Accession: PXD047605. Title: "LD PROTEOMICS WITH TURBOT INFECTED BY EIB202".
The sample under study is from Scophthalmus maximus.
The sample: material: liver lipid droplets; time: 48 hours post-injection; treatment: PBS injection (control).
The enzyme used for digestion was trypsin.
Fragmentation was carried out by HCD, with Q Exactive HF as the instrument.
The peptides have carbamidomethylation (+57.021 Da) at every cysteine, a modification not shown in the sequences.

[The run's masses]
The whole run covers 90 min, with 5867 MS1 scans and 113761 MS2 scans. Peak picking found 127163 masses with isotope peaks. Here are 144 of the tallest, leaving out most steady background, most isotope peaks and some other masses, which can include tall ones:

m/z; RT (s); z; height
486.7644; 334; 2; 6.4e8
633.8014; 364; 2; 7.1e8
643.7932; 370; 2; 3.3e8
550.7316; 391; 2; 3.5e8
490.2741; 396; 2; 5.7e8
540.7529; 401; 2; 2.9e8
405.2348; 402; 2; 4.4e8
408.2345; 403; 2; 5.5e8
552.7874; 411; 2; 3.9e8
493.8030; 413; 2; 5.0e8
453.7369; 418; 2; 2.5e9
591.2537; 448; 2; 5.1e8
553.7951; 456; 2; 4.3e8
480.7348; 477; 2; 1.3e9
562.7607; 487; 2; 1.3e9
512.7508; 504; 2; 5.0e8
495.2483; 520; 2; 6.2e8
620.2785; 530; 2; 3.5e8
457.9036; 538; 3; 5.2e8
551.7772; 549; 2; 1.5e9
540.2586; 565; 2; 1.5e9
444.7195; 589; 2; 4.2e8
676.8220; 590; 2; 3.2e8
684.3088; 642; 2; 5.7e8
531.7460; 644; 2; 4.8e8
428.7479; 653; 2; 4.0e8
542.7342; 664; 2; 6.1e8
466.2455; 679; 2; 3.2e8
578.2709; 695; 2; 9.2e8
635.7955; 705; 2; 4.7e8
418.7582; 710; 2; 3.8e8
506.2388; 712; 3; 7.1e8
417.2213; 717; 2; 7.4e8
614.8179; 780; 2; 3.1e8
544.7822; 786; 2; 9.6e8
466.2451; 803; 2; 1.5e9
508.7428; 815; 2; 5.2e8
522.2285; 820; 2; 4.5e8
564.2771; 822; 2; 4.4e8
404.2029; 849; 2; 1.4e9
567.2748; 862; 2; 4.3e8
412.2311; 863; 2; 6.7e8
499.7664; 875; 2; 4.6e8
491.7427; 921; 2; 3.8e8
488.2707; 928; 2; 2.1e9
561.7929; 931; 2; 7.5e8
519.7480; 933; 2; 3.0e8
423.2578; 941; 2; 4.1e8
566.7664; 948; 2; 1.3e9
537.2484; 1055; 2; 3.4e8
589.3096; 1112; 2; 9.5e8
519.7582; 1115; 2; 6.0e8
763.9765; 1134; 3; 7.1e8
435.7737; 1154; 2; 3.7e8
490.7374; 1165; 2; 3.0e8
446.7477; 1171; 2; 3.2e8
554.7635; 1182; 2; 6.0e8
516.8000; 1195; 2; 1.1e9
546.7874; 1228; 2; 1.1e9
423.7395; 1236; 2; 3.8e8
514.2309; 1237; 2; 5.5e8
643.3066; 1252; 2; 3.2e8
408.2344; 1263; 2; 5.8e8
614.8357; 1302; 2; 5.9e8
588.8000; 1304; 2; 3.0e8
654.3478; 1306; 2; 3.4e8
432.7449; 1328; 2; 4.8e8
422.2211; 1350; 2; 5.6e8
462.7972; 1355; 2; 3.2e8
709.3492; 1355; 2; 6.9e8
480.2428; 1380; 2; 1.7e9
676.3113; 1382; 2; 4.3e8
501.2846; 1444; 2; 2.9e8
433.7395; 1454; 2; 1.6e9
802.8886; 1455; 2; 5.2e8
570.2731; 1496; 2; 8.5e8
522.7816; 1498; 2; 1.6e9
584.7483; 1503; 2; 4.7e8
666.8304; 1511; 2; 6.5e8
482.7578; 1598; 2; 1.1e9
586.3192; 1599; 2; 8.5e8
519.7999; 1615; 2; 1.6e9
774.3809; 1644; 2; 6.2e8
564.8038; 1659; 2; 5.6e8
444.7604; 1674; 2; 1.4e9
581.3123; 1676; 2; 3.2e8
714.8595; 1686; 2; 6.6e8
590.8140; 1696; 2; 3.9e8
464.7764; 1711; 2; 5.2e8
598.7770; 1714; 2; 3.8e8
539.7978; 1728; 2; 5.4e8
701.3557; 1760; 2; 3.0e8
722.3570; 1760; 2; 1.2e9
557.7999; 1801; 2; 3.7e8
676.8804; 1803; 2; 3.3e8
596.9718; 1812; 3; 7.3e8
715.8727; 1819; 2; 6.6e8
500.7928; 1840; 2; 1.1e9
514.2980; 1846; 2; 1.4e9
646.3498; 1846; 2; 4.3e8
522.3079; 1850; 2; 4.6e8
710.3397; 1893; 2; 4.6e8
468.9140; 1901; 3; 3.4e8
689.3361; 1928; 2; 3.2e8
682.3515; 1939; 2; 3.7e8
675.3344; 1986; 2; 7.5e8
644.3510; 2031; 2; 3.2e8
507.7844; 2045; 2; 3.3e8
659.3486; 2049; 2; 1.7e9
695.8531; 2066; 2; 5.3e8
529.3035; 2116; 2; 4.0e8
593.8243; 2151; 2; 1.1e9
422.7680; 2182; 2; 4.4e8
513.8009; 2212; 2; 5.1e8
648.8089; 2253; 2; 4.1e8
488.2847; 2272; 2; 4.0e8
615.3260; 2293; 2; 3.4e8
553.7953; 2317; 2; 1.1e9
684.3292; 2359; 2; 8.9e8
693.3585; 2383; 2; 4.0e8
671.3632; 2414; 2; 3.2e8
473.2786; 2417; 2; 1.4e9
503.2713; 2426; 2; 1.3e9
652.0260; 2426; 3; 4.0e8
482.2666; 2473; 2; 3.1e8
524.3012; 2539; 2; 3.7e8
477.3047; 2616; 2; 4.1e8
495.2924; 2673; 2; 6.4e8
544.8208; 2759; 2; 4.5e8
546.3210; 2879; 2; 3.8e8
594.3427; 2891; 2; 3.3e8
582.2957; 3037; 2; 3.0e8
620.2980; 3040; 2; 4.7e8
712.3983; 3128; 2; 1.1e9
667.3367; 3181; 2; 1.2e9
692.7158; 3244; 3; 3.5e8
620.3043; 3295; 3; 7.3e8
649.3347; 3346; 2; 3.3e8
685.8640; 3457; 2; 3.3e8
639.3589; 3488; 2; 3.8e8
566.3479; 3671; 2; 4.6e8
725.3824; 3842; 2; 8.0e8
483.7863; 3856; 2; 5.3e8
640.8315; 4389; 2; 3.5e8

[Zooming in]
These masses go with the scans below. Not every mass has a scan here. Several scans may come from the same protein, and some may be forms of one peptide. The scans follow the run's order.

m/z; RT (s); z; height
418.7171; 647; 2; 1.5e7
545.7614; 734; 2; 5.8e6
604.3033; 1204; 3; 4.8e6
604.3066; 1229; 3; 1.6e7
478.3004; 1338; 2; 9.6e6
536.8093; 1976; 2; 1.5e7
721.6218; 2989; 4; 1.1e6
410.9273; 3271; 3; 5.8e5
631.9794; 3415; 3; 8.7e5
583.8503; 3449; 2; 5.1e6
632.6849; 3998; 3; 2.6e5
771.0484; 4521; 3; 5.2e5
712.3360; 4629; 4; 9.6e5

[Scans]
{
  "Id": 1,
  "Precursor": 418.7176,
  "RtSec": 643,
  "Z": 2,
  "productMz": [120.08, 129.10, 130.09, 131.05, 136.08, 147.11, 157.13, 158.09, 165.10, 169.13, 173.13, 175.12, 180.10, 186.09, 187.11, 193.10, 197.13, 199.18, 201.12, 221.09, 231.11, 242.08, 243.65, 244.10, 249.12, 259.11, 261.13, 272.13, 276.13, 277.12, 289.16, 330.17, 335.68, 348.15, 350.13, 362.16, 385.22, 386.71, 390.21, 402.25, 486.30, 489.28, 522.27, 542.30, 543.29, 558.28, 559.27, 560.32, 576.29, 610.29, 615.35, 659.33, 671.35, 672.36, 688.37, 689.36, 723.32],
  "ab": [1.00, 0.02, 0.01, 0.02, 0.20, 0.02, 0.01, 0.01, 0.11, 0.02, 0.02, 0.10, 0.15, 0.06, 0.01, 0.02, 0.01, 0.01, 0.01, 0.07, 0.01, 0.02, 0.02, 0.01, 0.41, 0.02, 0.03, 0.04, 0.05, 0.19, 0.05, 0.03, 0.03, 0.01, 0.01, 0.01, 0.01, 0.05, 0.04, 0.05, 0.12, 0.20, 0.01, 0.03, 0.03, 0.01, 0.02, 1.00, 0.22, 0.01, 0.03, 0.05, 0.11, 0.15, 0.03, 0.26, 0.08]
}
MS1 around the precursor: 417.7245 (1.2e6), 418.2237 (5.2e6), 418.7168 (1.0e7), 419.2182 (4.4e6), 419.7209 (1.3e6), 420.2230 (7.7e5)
Peak annotations: 175.12 y1 +R, 289.16 y2 +N, 402.25 y3 +I, 489.28 y4 +S, 560.32 y5 +A, 689.36 y6 +E, 277.12 b2 +FE, 348.15 b3 +A, 158.09 y1-NH3, 272.13 y2-NH3, 385.22 y3-NH3, 542.30 y5-H2O, 543.29 y5-NH3, 671.35 y6-H2O, 259.11 b2-H2O, 249.12 a2, 173.13 internal SI-CO, 201.12 internal SI, 120.08 immonium F
Rank 1: FEASINR (0.99)

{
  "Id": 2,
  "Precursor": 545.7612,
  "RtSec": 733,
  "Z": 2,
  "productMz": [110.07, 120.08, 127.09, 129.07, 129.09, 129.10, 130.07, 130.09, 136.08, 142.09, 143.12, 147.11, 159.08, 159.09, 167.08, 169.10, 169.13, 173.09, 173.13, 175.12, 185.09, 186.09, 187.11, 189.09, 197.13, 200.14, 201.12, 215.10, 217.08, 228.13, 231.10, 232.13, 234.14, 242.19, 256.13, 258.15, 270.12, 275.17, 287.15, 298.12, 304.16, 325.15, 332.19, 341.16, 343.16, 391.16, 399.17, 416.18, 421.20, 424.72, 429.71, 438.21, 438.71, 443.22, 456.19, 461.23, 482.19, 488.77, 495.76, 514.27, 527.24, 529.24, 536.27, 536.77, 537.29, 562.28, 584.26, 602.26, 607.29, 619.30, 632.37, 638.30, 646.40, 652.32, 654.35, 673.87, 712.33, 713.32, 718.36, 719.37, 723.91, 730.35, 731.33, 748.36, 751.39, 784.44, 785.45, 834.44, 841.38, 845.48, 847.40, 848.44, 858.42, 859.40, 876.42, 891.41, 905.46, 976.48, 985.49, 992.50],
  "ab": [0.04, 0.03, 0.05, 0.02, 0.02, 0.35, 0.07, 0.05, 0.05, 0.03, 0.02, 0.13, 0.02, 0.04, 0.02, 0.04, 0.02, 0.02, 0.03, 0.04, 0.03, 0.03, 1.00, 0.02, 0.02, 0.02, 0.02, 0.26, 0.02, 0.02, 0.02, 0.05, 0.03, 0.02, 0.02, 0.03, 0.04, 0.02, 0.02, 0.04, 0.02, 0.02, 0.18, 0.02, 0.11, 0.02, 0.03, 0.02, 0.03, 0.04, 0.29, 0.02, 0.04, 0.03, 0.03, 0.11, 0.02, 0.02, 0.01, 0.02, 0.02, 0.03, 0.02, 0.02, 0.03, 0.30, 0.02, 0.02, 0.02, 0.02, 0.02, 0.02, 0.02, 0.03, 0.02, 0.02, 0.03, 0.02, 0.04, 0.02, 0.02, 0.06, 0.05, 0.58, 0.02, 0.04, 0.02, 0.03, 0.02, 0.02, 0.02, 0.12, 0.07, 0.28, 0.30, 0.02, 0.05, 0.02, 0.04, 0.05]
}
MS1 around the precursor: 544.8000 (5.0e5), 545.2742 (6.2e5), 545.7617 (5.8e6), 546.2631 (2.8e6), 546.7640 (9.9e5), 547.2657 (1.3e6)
Peak annotations: 147.11 y1 +K, 275.17 y2 +Q, 332.19 y3 +G, 461.23 y4 +E, 562.28 y5 +T, 748.36 y6 +W, 876.42 y7 +Q, 438.71 y7²⁺, 215.10 b2 +DV, 343.16 b3 +Q, 529.24 b4 +W, 129.10 y1-H2O, 130.09 y1-NH3, 258.15 y2-NH3, 443.22 y4-H2O, 730.35 y6-H2O, 731.33 y6-NH3, 858.42 y7-H2O, 859.40 y7-NH3, 429.71 y7-H2O²⁺, 325.15 b3-H2O, 187.11 a2, 186.09 internal GQ, 200.14 internal VQ-CO, 228.13 internal VQ, 231.10 internal TE, 416.18 internal TEGQ, 159.09 immonium W
Rank 1: DVQWTEGQK (0.99)

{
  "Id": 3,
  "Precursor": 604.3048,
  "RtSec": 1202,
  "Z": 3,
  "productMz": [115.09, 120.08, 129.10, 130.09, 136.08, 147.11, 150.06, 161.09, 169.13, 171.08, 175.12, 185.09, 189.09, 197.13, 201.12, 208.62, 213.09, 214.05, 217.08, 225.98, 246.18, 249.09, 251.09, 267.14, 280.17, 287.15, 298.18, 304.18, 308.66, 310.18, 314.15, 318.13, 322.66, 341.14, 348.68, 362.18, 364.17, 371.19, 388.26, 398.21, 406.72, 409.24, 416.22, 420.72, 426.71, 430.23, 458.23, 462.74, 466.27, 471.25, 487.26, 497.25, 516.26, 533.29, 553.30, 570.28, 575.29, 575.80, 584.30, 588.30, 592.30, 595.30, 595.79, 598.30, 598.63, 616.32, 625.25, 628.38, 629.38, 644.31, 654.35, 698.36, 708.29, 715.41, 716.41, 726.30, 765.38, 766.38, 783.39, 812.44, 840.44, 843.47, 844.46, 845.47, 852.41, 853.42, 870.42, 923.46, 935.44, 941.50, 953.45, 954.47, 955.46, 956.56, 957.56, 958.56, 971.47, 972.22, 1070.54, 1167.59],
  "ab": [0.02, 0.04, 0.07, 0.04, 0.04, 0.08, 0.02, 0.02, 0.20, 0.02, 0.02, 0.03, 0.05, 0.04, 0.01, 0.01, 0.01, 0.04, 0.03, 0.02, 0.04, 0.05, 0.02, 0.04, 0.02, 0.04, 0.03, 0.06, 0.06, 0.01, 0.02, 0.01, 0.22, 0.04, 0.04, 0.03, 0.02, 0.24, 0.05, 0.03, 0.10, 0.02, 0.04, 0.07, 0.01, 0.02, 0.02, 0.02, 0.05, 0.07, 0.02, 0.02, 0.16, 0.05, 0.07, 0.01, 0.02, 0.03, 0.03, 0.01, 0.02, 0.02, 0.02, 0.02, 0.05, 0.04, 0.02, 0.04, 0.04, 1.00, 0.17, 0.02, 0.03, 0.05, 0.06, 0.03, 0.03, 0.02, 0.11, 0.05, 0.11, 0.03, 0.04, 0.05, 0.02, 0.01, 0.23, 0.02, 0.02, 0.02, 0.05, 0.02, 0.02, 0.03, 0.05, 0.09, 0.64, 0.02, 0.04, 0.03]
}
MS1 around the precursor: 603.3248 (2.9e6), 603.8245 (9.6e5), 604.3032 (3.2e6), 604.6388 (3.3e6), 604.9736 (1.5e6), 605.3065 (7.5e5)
Peak annotations: 147.11 y1 +K, 246.18 y2 +V, 409.24 y3 +Y, 466.27 y4 +G, 553.30 y5 +S, 654.35 y6 +T, 783.39 y7 +E, 870.42 y8 +S, 971.47 y9 +T, 1070.54 y10 +V, 1167.59 y11 +P, 584.30 y11²⁺, 304.18 b2 +FR, 516.26 b4 +PD, 644.31 b5 +Q, 322.66 b5²⁺, 371.19 b6²⁺ +P, 840.44 b7 +V, 420.72 b7²⁺, 471.25 b8²⁺ +T, 129.10 y1-H2O, 130.09 y1-NH3, 765.38 y7-H2O, 852.41 y8-H2O, 426.71 y8-H2O²⁺, 953.45 y9-H2O, 575.29 y11-H2O²⁺, 287.15 b2-NH3, 314.15 b5-NH3²⁺, 362.18 b6-H2O²⁺, 462.74 b8-NH3²⁺, 570.28 b10-H2O²⁺, 616.32 a5, 812.44 a7, 598.30 p-H2O³⁺, 598.63 p-NH3³⁺, 161.09 internal TS-CO, 169.13 internal PV-CO, 171.08 internal TS-H2O, 185.09 internal PD-CO, 189.09 internal TS, 197.13 internal PV, 201.12 internal VT, 213.09 internal PD, 217.08 internal SE, 280.17 internal PVT-H2O, 298.18 internal PVT, 318.13 internal TSE, 341.14 internal PDQ, 497.25 internal RPDQ, 120.08 immonium F, 136.08 immonium Y, 575.80 y11-H2O²⁺ 13C
Rank 1: FRPDQPVTSETSGYVK (0.99)
Another precursor seems to contribute: TM[+15.9949]LQSPASVVR [z=2] - 175.12 y1, 249.09 b2, 628.38 y6, 715.41 y7, 843.47 y8, 956.56 y9

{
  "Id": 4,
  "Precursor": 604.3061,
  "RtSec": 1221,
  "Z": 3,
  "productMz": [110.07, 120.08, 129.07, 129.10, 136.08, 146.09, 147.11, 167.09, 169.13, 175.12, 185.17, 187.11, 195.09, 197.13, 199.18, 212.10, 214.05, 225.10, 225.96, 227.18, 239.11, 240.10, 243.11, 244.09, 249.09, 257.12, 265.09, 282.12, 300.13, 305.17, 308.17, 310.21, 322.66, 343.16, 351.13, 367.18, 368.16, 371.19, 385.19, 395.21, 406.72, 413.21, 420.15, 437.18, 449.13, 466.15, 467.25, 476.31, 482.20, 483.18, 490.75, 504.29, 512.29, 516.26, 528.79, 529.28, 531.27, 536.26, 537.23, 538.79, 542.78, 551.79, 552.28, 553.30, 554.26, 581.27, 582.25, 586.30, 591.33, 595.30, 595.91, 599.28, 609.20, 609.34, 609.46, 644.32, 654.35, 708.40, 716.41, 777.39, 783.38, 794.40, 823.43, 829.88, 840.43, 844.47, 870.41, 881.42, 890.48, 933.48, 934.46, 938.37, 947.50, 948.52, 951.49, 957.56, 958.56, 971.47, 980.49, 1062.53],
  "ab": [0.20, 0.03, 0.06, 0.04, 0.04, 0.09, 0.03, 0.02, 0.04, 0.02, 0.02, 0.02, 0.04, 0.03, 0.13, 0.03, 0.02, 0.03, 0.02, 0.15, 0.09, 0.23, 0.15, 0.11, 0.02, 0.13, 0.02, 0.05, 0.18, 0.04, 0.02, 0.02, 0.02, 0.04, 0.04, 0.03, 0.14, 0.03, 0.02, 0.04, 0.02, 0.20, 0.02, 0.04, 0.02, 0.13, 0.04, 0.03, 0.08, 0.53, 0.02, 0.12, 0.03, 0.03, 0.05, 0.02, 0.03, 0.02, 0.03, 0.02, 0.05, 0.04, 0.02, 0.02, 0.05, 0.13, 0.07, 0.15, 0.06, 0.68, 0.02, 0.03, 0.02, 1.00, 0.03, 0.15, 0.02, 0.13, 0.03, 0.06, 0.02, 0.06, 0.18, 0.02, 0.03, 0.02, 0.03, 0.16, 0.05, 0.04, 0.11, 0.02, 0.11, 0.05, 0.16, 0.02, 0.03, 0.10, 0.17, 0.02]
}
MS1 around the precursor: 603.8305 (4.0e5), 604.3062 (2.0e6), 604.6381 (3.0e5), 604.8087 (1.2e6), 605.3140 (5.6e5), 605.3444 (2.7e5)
Same precursor as scan 3 and at about the same time. The peaks in common include that scan's b6²⁺, b7, y1, y5, y6, y7, y8 and y9.
Peak annotations: 147.11 y1 +K, 553.30 y5, 654.35 y6 +T, 783.38 y7 +E, 870.41 y8 +S, 971.47 y9 +T, 516.26 b4, 644.32 b5 +Q, 322.66 b5²⁺, 371.19 b6²⁺ +P, 840.43 b7 +V, 129.10 y1-H2O, 823.43 y15-H2O²⁺, 120.08 immonium F, 136.08 immonium Y
Rank 1: FRPDQPVTSETSGYVK (0.90)
Another precursor seems to contribute: QQQDVPVLGHS [z=2] - 243.11 y2, 257.12 b2, 300.13 y3, 413.21 y4, 609.34 y6, 708.40 y7, 951.49 y9

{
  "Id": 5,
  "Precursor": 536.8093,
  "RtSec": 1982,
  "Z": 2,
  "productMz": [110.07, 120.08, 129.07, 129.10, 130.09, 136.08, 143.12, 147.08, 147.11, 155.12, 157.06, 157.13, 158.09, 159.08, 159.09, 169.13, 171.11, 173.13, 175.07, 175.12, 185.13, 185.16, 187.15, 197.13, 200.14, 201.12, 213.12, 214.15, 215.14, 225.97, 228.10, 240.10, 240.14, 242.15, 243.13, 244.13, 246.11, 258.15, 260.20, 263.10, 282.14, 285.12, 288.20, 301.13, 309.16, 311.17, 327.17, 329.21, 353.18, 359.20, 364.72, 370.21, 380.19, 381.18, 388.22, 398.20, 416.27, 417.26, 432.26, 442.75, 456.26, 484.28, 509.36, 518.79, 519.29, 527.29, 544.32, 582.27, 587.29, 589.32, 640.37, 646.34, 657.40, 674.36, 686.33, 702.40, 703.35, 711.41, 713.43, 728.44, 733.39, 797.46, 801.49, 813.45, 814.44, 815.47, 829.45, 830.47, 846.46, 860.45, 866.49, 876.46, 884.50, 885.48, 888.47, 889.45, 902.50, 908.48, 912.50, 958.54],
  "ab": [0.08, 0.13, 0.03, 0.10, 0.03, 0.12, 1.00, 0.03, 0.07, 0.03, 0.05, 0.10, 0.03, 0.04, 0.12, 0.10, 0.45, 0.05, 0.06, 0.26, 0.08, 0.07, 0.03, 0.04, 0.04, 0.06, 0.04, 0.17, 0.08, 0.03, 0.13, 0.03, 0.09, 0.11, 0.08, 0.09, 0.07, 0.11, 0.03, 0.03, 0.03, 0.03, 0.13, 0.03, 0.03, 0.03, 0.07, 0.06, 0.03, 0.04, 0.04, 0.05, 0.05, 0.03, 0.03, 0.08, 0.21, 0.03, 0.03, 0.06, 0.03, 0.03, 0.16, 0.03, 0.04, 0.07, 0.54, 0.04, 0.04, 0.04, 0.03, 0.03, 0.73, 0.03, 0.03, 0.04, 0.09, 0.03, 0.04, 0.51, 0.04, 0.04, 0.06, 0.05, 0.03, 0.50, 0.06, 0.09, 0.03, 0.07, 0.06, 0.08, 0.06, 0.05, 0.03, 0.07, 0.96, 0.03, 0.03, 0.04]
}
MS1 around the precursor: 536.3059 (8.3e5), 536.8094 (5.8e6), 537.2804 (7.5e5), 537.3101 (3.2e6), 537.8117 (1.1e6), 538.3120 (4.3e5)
Peak annotations: 175.12 y1 +R, 288.20 y2 +L, 416.27 y3 +Q, 544.32 y4 +Q, 657.40 y5 +L, 329.21 y5²⁺, 728.44 y6 +A, 364.72 y6²⁺, 815.47 y7 +S, 902.50 y8 +S, 171.11 b2 +GL, 258.15 b3 +S, 158.09 y1-NH3, 527.29 y4-NH3, 640.37 y5-NH3, 711.41 y6-NH3, 797.46 y7-H2O, 884.50 y8-H2O, 885.48 y8-NH3, 442.75 y8-H2O²⁺, 240.14 b3-H2O, 327.17 b4-H2O, 398.20 b5-H2O, 143.12 a2, 147.08 internal SS-CO, 157.06 internal SS-H2O, 157.13 internal AL-CO, 159.08 internal SA, 173.13 internal LS-CO, 175.07 internal SS, 185.13 internal AL, 201.12 internal LS, 214.15 internal LQ-CO, 228.10 internal SSA-H2O, 242.15 internal LQ, 246.11 internal SSA, 359.20 internal LSSA, 370.21 internal LQQ
Rank 1: GLSSALQQLR (0.99)

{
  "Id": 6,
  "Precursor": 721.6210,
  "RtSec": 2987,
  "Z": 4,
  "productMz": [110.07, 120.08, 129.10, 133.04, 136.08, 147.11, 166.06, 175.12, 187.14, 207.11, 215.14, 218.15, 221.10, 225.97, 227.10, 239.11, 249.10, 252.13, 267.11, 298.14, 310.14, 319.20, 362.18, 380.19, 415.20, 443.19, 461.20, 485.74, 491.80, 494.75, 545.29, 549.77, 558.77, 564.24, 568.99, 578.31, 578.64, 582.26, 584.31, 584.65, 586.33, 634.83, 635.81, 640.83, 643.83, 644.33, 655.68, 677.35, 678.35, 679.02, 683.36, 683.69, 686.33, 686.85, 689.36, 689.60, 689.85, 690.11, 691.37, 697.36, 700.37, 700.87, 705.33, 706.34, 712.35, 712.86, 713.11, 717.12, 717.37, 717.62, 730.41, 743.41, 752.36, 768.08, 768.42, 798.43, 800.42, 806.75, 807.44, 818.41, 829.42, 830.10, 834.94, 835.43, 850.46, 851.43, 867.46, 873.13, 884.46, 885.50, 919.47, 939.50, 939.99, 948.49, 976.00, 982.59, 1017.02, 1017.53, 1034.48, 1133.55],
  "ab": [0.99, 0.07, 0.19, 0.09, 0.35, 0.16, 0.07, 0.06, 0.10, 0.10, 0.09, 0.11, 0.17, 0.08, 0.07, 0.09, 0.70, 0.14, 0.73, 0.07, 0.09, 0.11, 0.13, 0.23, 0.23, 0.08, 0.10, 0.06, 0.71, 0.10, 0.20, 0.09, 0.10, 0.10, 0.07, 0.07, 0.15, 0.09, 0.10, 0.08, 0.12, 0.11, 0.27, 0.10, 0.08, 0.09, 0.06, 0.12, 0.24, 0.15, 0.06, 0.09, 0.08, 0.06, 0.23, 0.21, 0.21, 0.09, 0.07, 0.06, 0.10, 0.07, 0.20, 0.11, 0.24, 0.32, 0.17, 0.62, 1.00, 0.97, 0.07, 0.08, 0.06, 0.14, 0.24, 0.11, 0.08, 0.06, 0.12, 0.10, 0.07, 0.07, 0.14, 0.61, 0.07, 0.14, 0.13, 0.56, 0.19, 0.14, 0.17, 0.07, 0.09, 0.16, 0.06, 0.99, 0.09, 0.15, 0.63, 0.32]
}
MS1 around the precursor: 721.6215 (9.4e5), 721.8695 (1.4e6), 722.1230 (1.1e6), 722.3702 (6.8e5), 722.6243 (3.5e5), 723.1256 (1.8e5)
Peak annotations: 147.11 y1 +K, 218.15 y2 +A, 319.20 y3 +T, 545.29 y5 +PE, 705.33 y6 +C, 818.41 y7 +I, 919.47 y8 +T, 1034.48 y9 +D, 1133.55 y10 +V, 635.81 y11²⁺ +H, 686.33 y12²⁺ +T, 834.94 y15²⁺ +ALL, 884.46 y16²⁺ +V, 948.49 y17²⁺ +Q, 1017.02 y18²⁺ +H, 678.35 y18³⁺, 768.08 y21³⁺ +LGV, 835.43 y23³⁺ +SD, 873.13 y24³⁺ +I, 267.11 b2 +EH, 380.19 b3 +I, 582.26 b5 +SD, 752.36 b7 +LG, 851.43 b8 +V, 494.75 b9²⁺ +H, 558.77 b10²⁺ +Q, 643.83 b12²⁺ +VA, 700.37 b13²⁺ +L, 807.44 b15²⁺ +LT, 584.31 b16³⁺ +H, 655.68 b18³⁺ +VD, 689.36 b19³⁺ +T, 129.10 y1-H2O, 939.50 y17-H2O²⁺, 939.99 y17-NH3²⁺, 249.10 b2-H2O, 362.18 b3-H2O, 564.24 b5-H2O, 485.74 b9-H2O²⁺, 549.77 b10-H2O²⁺, 634.83 b12-H2O²⁺, 691.37 b13-H2O²⁺, 798.43 b15-H2O²⁺, 867.46 b16-NH3²⁺, 239.11 a2, 717.12 p-H2O⁴⁺, 717.37 p-NH3⁴⁺, 187.14 internal LT-CO, 215.14 internal LT, 227.10 internal PE, 110.07 immonium H, 133.04 immonium C(cam), 644.33 b12²⁺ 13C, 717.62 p-NH3⁴⁺ 13C, 1017.53 y18²⁺ 13C
Rank 1: EHISDLGVHQVALLTHVDTICPETAK (0.99)

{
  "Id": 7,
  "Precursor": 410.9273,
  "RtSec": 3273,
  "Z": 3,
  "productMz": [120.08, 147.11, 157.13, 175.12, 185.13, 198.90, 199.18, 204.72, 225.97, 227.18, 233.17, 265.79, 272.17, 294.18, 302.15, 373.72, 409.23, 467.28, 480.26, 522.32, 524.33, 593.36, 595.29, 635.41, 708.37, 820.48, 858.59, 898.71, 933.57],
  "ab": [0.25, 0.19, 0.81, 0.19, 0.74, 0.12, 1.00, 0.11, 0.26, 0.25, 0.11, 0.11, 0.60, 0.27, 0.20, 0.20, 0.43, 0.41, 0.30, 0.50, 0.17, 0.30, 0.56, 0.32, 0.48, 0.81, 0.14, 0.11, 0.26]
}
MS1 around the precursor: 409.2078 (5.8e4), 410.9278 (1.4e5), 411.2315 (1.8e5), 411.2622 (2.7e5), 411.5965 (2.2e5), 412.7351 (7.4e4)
Peak annotations: 175.12 y1 +R, 272.17 y2 +P, 409.23 y3 +H, 522.32 y4 +L, 635.41 y5 +L, 820.48 y7 +GQ, 933.57 y8 +L, 467.28 y8²⁺, 185.13 b2 +IA, 373.72 y6-NH3²⁺, 157.13 a2, 199.18 internal LL-CO, 227.18 internal LL
Rank 1: IALLGQLLHPR (0.99)

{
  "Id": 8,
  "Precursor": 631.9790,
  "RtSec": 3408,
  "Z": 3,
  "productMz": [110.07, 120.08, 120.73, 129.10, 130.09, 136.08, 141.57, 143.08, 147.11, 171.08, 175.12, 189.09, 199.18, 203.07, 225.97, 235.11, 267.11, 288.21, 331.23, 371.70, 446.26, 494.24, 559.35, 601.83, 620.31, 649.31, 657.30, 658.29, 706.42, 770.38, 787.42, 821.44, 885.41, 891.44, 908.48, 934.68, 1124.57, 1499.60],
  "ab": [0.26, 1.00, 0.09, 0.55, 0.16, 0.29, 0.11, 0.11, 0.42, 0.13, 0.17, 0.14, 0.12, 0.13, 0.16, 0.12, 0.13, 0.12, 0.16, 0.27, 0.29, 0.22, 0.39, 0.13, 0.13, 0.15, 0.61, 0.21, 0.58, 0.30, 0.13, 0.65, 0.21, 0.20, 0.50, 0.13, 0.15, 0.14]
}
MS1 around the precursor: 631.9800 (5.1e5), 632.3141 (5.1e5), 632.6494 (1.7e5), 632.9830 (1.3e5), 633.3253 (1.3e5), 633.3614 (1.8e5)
Peak annotations: none made
Rank 1: no peptide assigned

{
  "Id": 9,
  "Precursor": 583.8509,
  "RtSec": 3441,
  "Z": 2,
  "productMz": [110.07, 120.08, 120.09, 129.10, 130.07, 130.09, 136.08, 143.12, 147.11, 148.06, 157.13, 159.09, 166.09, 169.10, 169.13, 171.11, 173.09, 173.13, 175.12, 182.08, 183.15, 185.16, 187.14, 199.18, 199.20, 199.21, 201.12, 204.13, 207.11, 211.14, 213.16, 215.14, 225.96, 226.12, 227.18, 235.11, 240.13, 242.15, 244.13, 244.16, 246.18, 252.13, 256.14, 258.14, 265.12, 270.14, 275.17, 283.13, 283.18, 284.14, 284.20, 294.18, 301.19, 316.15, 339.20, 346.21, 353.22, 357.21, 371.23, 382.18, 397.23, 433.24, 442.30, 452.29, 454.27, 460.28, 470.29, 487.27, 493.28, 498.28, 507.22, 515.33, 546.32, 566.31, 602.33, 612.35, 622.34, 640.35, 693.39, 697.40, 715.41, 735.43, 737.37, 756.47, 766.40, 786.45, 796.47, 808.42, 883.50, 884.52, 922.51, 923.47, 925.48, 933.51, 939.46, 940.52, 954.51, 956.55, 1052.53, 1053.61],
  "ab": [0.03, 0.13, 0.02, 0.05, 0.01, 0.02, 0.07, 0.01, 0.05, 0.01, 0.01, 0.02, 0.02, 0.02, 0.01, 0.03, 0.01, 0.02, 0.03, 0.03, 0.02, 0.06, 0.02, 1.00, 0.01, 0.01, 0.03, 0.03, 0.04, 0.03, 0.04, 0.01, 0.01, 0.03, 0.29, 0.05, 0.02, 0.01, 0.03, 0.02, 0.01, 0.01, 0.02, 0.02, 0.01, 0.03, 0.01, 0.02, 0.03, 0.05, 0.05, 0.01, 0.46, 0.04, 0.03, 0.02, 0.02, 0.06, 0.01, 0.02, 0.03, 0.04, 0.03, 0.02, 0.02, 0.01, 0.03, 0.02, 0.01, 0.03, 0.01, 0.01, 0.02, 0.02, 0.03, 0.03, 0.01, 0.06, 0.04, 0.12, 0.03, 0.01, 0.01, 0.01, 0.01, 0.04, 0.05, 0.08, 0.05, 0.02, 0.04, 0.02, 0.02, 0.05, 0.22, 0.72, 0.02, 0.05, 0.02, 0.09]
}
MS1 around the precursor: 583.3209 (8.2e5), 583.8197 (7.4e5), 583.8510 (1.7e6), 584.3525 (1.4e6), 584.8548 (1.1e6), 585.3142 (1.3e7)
Peak annotations: 147.11 y1 +K, 204.13 y2 +G, 301.19 y3 +P, 487.27 y4 +W, 697.40 y6 +LP, 796.47 y7 +V, 883.50 y8 +S, 940.52 y9 +G, 1053.61 y10 +I, 227.18 b2 +II, 284.20 b3 +G, 371.23 b4 +S, 470.29 b5 +V, 129.10 y1-H2O, 130.09 y1-NH3, 283.18 y3-H2O, 922.51 y9-H2O, 353.22 b4-H2O, 452.29 b5-H2O, 199.18 a2, 143.12 internal IG-CO, 171.11 internal IG, 183.15 internal LP-CO, 185.16 internal VL-CO, 211.14 internal LP, 213.16 internal VL, 226.12 internal GSV-H2O, 240.13 internal IGS-H2O, 244.13 internal GSV, 256.14 internal PW-CO, 258.14 internal IGS, 284.14 internal PW, 357.21 internal IGSV, 159.09 immonium W
Rank 1: IIGSVLPWPGK (0.99)

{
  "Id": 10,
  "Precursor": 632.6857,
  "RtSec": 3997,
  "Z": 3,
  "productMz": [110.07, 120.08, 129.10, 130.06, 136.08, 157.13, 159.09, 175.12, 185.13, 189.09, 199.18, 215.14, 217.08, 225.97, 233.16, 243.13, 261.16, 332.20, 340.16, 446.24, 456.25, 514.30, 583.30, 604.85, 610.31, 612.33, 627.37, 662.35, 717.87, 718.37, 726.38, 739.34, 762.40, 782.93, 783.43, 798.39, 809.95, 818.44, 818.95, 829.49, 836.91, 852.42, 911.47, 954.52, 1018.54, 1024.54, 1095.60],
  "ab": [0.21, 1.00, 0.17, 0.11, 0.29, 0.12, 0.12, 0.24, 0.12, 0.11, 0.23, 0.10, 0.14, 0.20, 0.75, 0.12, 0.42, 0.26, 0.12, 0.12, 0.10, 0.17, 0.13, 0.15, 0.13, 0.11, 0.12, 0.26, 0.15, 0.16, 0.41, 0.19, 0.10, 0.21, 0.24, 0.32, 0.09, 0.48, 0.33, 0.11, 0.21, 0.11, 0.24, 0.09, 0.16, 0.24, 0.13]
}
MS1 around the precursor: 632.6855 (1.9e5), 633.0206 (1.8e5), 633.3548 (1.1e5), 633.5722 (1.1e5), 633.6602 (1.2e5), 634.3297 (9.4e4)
Peak annotations: 175.12 y1 +R, 446.24 y4 +SPS, 583.30 y5 +H, 798.39 y7 +SQ, 911.47 y8 +L, 1024.54 y9 +L, 1095.60 y10 +A, 604.85 y11²⁺ +L, 662.35 y12²⁺ +D, 726.38 y13²⁺ +Q, 782.93 y14²⁺ +L, 818.44 y15²⁺ +A, 261.16 b2 +FL, 332.20 b3 +A, 717.87 y13-NH3²⁺, 783.43 b7-H2O, 233.16 a2, 157.13 internal LA-CO, 185.13 internal LA, 110.07 immonium H, 120.08 immonium F, 718.37 y13-NH3²⁺ 13C
Rank 1: FLALQDLALLSQHSPSR (0.99)

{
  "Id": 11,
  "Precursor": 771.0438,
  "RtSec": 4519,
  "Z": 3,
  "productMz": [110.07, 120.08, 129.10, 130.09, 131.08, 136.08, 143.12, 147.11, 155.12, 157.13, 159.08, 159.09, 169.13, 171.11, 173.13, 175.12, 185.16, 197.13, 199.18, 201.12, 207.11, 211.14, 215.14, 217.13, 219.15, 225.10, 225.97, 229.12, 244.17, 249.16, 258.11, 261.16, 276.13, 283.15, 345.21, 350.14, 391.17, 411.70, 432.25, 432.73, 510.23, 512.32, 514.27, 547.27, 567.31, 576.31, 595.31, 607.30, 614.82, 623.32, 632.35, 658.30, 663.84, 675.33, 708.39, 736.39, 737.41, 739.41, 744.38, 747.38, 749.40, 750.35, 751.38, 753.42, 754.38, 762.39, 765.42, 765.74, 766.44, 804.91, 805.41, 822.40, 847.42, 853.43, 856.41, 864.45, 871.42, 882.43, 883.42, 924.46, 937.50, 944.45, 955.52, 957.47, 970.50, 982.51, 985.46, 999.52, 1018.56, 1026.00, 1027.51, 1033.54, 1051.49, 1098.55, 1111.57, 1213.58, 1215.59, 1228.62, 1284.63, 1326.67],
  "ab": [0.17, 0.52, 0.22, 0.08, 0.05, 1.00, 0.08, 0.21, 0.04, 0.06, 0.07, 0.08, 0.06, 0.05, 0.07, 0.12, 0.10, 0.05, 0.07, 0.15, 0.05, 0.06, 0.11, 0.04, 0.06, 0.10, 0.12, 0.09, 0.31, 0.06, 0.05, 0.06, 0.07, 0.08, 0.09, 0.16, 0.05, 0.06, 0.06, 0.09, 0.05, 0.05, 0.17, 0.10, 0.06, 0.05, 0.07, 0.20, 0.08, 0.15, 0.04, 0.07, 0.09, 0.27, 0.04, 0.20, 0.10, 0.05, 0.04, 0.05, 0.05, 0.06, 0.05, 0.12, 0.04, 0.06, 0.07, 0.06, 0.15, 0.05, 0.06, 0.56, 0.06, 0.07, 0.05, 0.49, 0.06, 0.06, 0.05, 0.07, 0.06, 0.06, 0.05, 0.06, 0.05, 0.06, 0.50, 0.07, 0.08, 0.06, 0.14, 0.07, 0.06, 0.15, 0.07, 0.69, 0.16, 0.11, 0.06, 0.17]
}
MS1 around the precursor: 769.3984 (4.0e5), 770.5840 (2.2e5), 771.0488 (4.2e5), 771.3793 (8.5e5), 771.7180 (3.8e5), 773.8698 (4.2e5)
Peak annotations: 147.11 y1 +K, 244.17 y2 +P, 345.21 y3 +T, 432.25 y4 +S, 547.27 y5 +D, 675.33 y6 +Q, 822.40 y7 +F, 411.70 y7²⁺, 985.46 y8 +Y, 159.08 b2 +SA, 510.23 b5 +VDH, 623.32 b6 +I, 736.39 b7 +L, 864.45 b8 +Q, 432.73 b8²⁺, 1027.51 b9 +Y, 514.27 b9²⁺, 1098.55 b10 +A, 1213.58 b11 +D, 607.30 b11²⁺, 1326.67 b12 +L, 663.84 b12²⁺, 129.10 y1-H2O, 130.09 y1-NH3, 658.30 y6-NH3, 847.42 b8-NH3, 131.08 a2, 999.52 a9, 143.12 internal AV-CO, 171.11 internal AV, 201.12 internal DL-CO, 229.12 internal DL, 276.13 internal FQ, 350.14 internal YAD, 110.07 immonium H, 120.08 immonium F, 136.08 immonium Y
Rank 1: SAVDHILQYADLYFQDSTPK (0.99)

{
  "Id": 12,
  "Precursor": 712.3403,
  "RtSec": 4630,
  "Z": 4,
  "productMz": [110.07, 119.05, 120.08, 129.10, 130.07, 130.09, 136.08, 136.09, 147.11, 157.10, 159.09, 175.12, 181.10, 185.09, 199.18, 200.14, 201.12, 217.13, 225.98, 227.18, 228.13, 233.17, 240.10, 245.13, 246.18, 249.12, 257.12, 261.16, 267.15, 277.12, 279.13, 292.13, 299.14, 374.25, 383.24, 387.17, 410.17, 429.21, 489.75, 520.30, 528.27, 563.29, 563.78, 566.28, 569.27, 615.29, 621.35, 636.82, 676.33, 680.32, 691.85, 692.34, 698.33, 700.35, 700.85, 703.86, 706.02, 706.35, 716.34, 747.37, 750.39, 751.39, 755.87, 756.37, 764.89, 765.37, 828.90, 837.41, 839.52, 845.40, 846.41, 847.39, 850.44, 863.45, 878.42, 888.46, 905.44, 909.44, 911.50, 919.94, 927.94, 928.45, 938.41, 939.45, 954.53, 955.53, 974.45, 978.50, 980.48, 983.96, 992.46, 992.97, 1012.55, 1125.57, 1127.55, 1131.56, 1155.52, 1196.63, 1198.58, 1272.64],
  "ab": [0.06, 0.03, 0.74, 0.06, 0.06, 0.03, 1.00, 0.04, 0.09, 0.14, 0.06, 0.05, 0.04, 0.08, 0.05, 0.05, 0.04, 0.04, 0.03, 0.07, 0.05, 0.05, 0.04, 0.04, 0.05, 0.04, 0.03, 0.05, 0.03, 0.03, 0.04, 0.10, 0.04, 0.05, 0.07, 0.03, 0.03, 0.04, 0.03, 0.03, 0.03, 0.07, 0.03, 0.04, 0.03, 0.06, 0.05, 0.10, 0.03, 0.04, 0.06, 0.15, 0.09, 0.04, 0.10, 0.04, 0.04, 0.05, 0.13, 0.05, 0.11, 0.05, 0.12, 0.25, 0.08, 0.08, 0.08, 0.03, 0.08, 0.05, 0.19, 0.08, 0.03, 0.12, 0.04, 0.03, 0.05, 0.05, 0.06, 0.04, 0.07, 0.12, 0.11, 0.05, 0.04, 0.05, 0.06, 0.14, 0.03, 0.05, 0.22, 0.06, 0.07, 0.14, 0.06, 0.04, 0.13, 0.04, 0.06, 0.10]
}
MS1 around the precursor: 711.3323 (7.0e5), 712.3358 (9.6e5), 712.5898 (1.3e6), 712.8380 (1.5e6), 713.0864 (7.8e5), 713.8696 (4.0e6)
Peak annotations: 147.11 y1 +K, 246.18 y2 +V, 383.24 y3 +H, 520.30 y4 +H, 621.35 y5 +T, 750.39 y6 +E, 978.50 y8 +DI, 489.75 y8²⁺, 1125.57 y9 +F, 563.29 y9²⁺, 1272.64 y10 +F, 636.82 y10²⁺, 700.85 y11²⁺ +Q, 846.41 y13²⁺ +YQ, 927.94 y14²⁺ +Y, 185.09 b2 +SP, 429.21 b4 +PF, 615.29 b5 +W, 716.34 b6 +T, 992.46 b8 +FE, 1155.52 b9 +Y, 129.10 y1-H2O, 130.09 y1-NH3, 692.34 y11-NH3²⁺, 755.87 y12-H2O²⁺, 756.37 y12-NH3²⁺, 837.41 y13-H2O²⁺, 983.96 y15-NH3²⁺, 698.33 b6-H2O, 845.40 b7-H2O, 974.45 b8-H2O, 157.10 a2, 217.13 internal PF-CO, 245.13 internal PF, 249.12 internal TF, 257.12 internal QQ, 277.12 internal FE, 292.13 internal YQ, 410.17 internal FFD, 110.07 immonium H, 120.08 immonium F, 136.08 immonium Y, 159.09 immonium W, 928.45 y14²⁺ 13C
Rank 1: SPPFWTFEYYQQFFDIETHHVK (0.99)

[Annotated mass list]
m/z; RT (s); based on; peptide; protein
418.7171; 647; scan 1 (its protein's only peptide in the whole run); FEASINR; Guanine nucleotide-binding protein subunit gamma (A0A8D3B5Y1) (rests on one peptide)
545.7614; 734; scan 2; DVQWTEGQK; G domain-containing protein (A0A6A4TIS5)
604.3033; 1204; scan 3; FRPDQPVTSETSGYVK; G domain-containing protein (A0A6A4TIS5)
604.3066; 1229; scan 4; FRPDQPVTSETSGYVK; G domain-containing protein (A0A6A4TIS5)
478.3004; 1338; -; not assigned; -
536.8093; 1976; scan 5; GLSSALQQLR; G domain-containing protein (A0A6A4TIS5)
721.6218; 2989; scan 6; EHISDLGVHQVALLTHVDTICPETAK; G domain-containing protein (A0A6A4TIS5)
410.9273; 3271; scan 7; IALLGQLLHPR; Nucleoporin NDC1 (A0A6A4TSR4)
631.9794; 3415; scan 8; not assigned; -
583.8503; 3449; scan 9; IIGSVLPWPGK; Nucleoporin NDC1 (A0A6A4TSR4)
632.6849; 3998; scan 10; FLALQDLALLSQHSPSR; Nucleoporin NDC1 (A0A6A4TSR4)
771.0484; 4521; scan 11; SAVDHILQYADLYFQDSTPK; G domain-containing protein (A0A6A4TIS5)
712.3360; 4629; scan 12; SPPFWTFEYYQQFFDIETHHVK; Nucleoporin NDC1 (A0A6A4TSR4)

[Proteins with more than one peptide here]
- Scans 2, 3, 4, 5, 6 and 11: 5 peptides of G domain-containing protein (F2P81_005484, A0A6A4TIS5). These scans cover residues 266-274, 387-402, 428-463 and 514-533 of its 540 residues.
- Scans 7, 9, 10 and 12: 4 peptides of Nucleoporin NDC1 (F2P81_000263, A0A6A4TSR4). These scans cover residues 75-96, 99-109, 636-646 and 857-873 of its 1208 residues.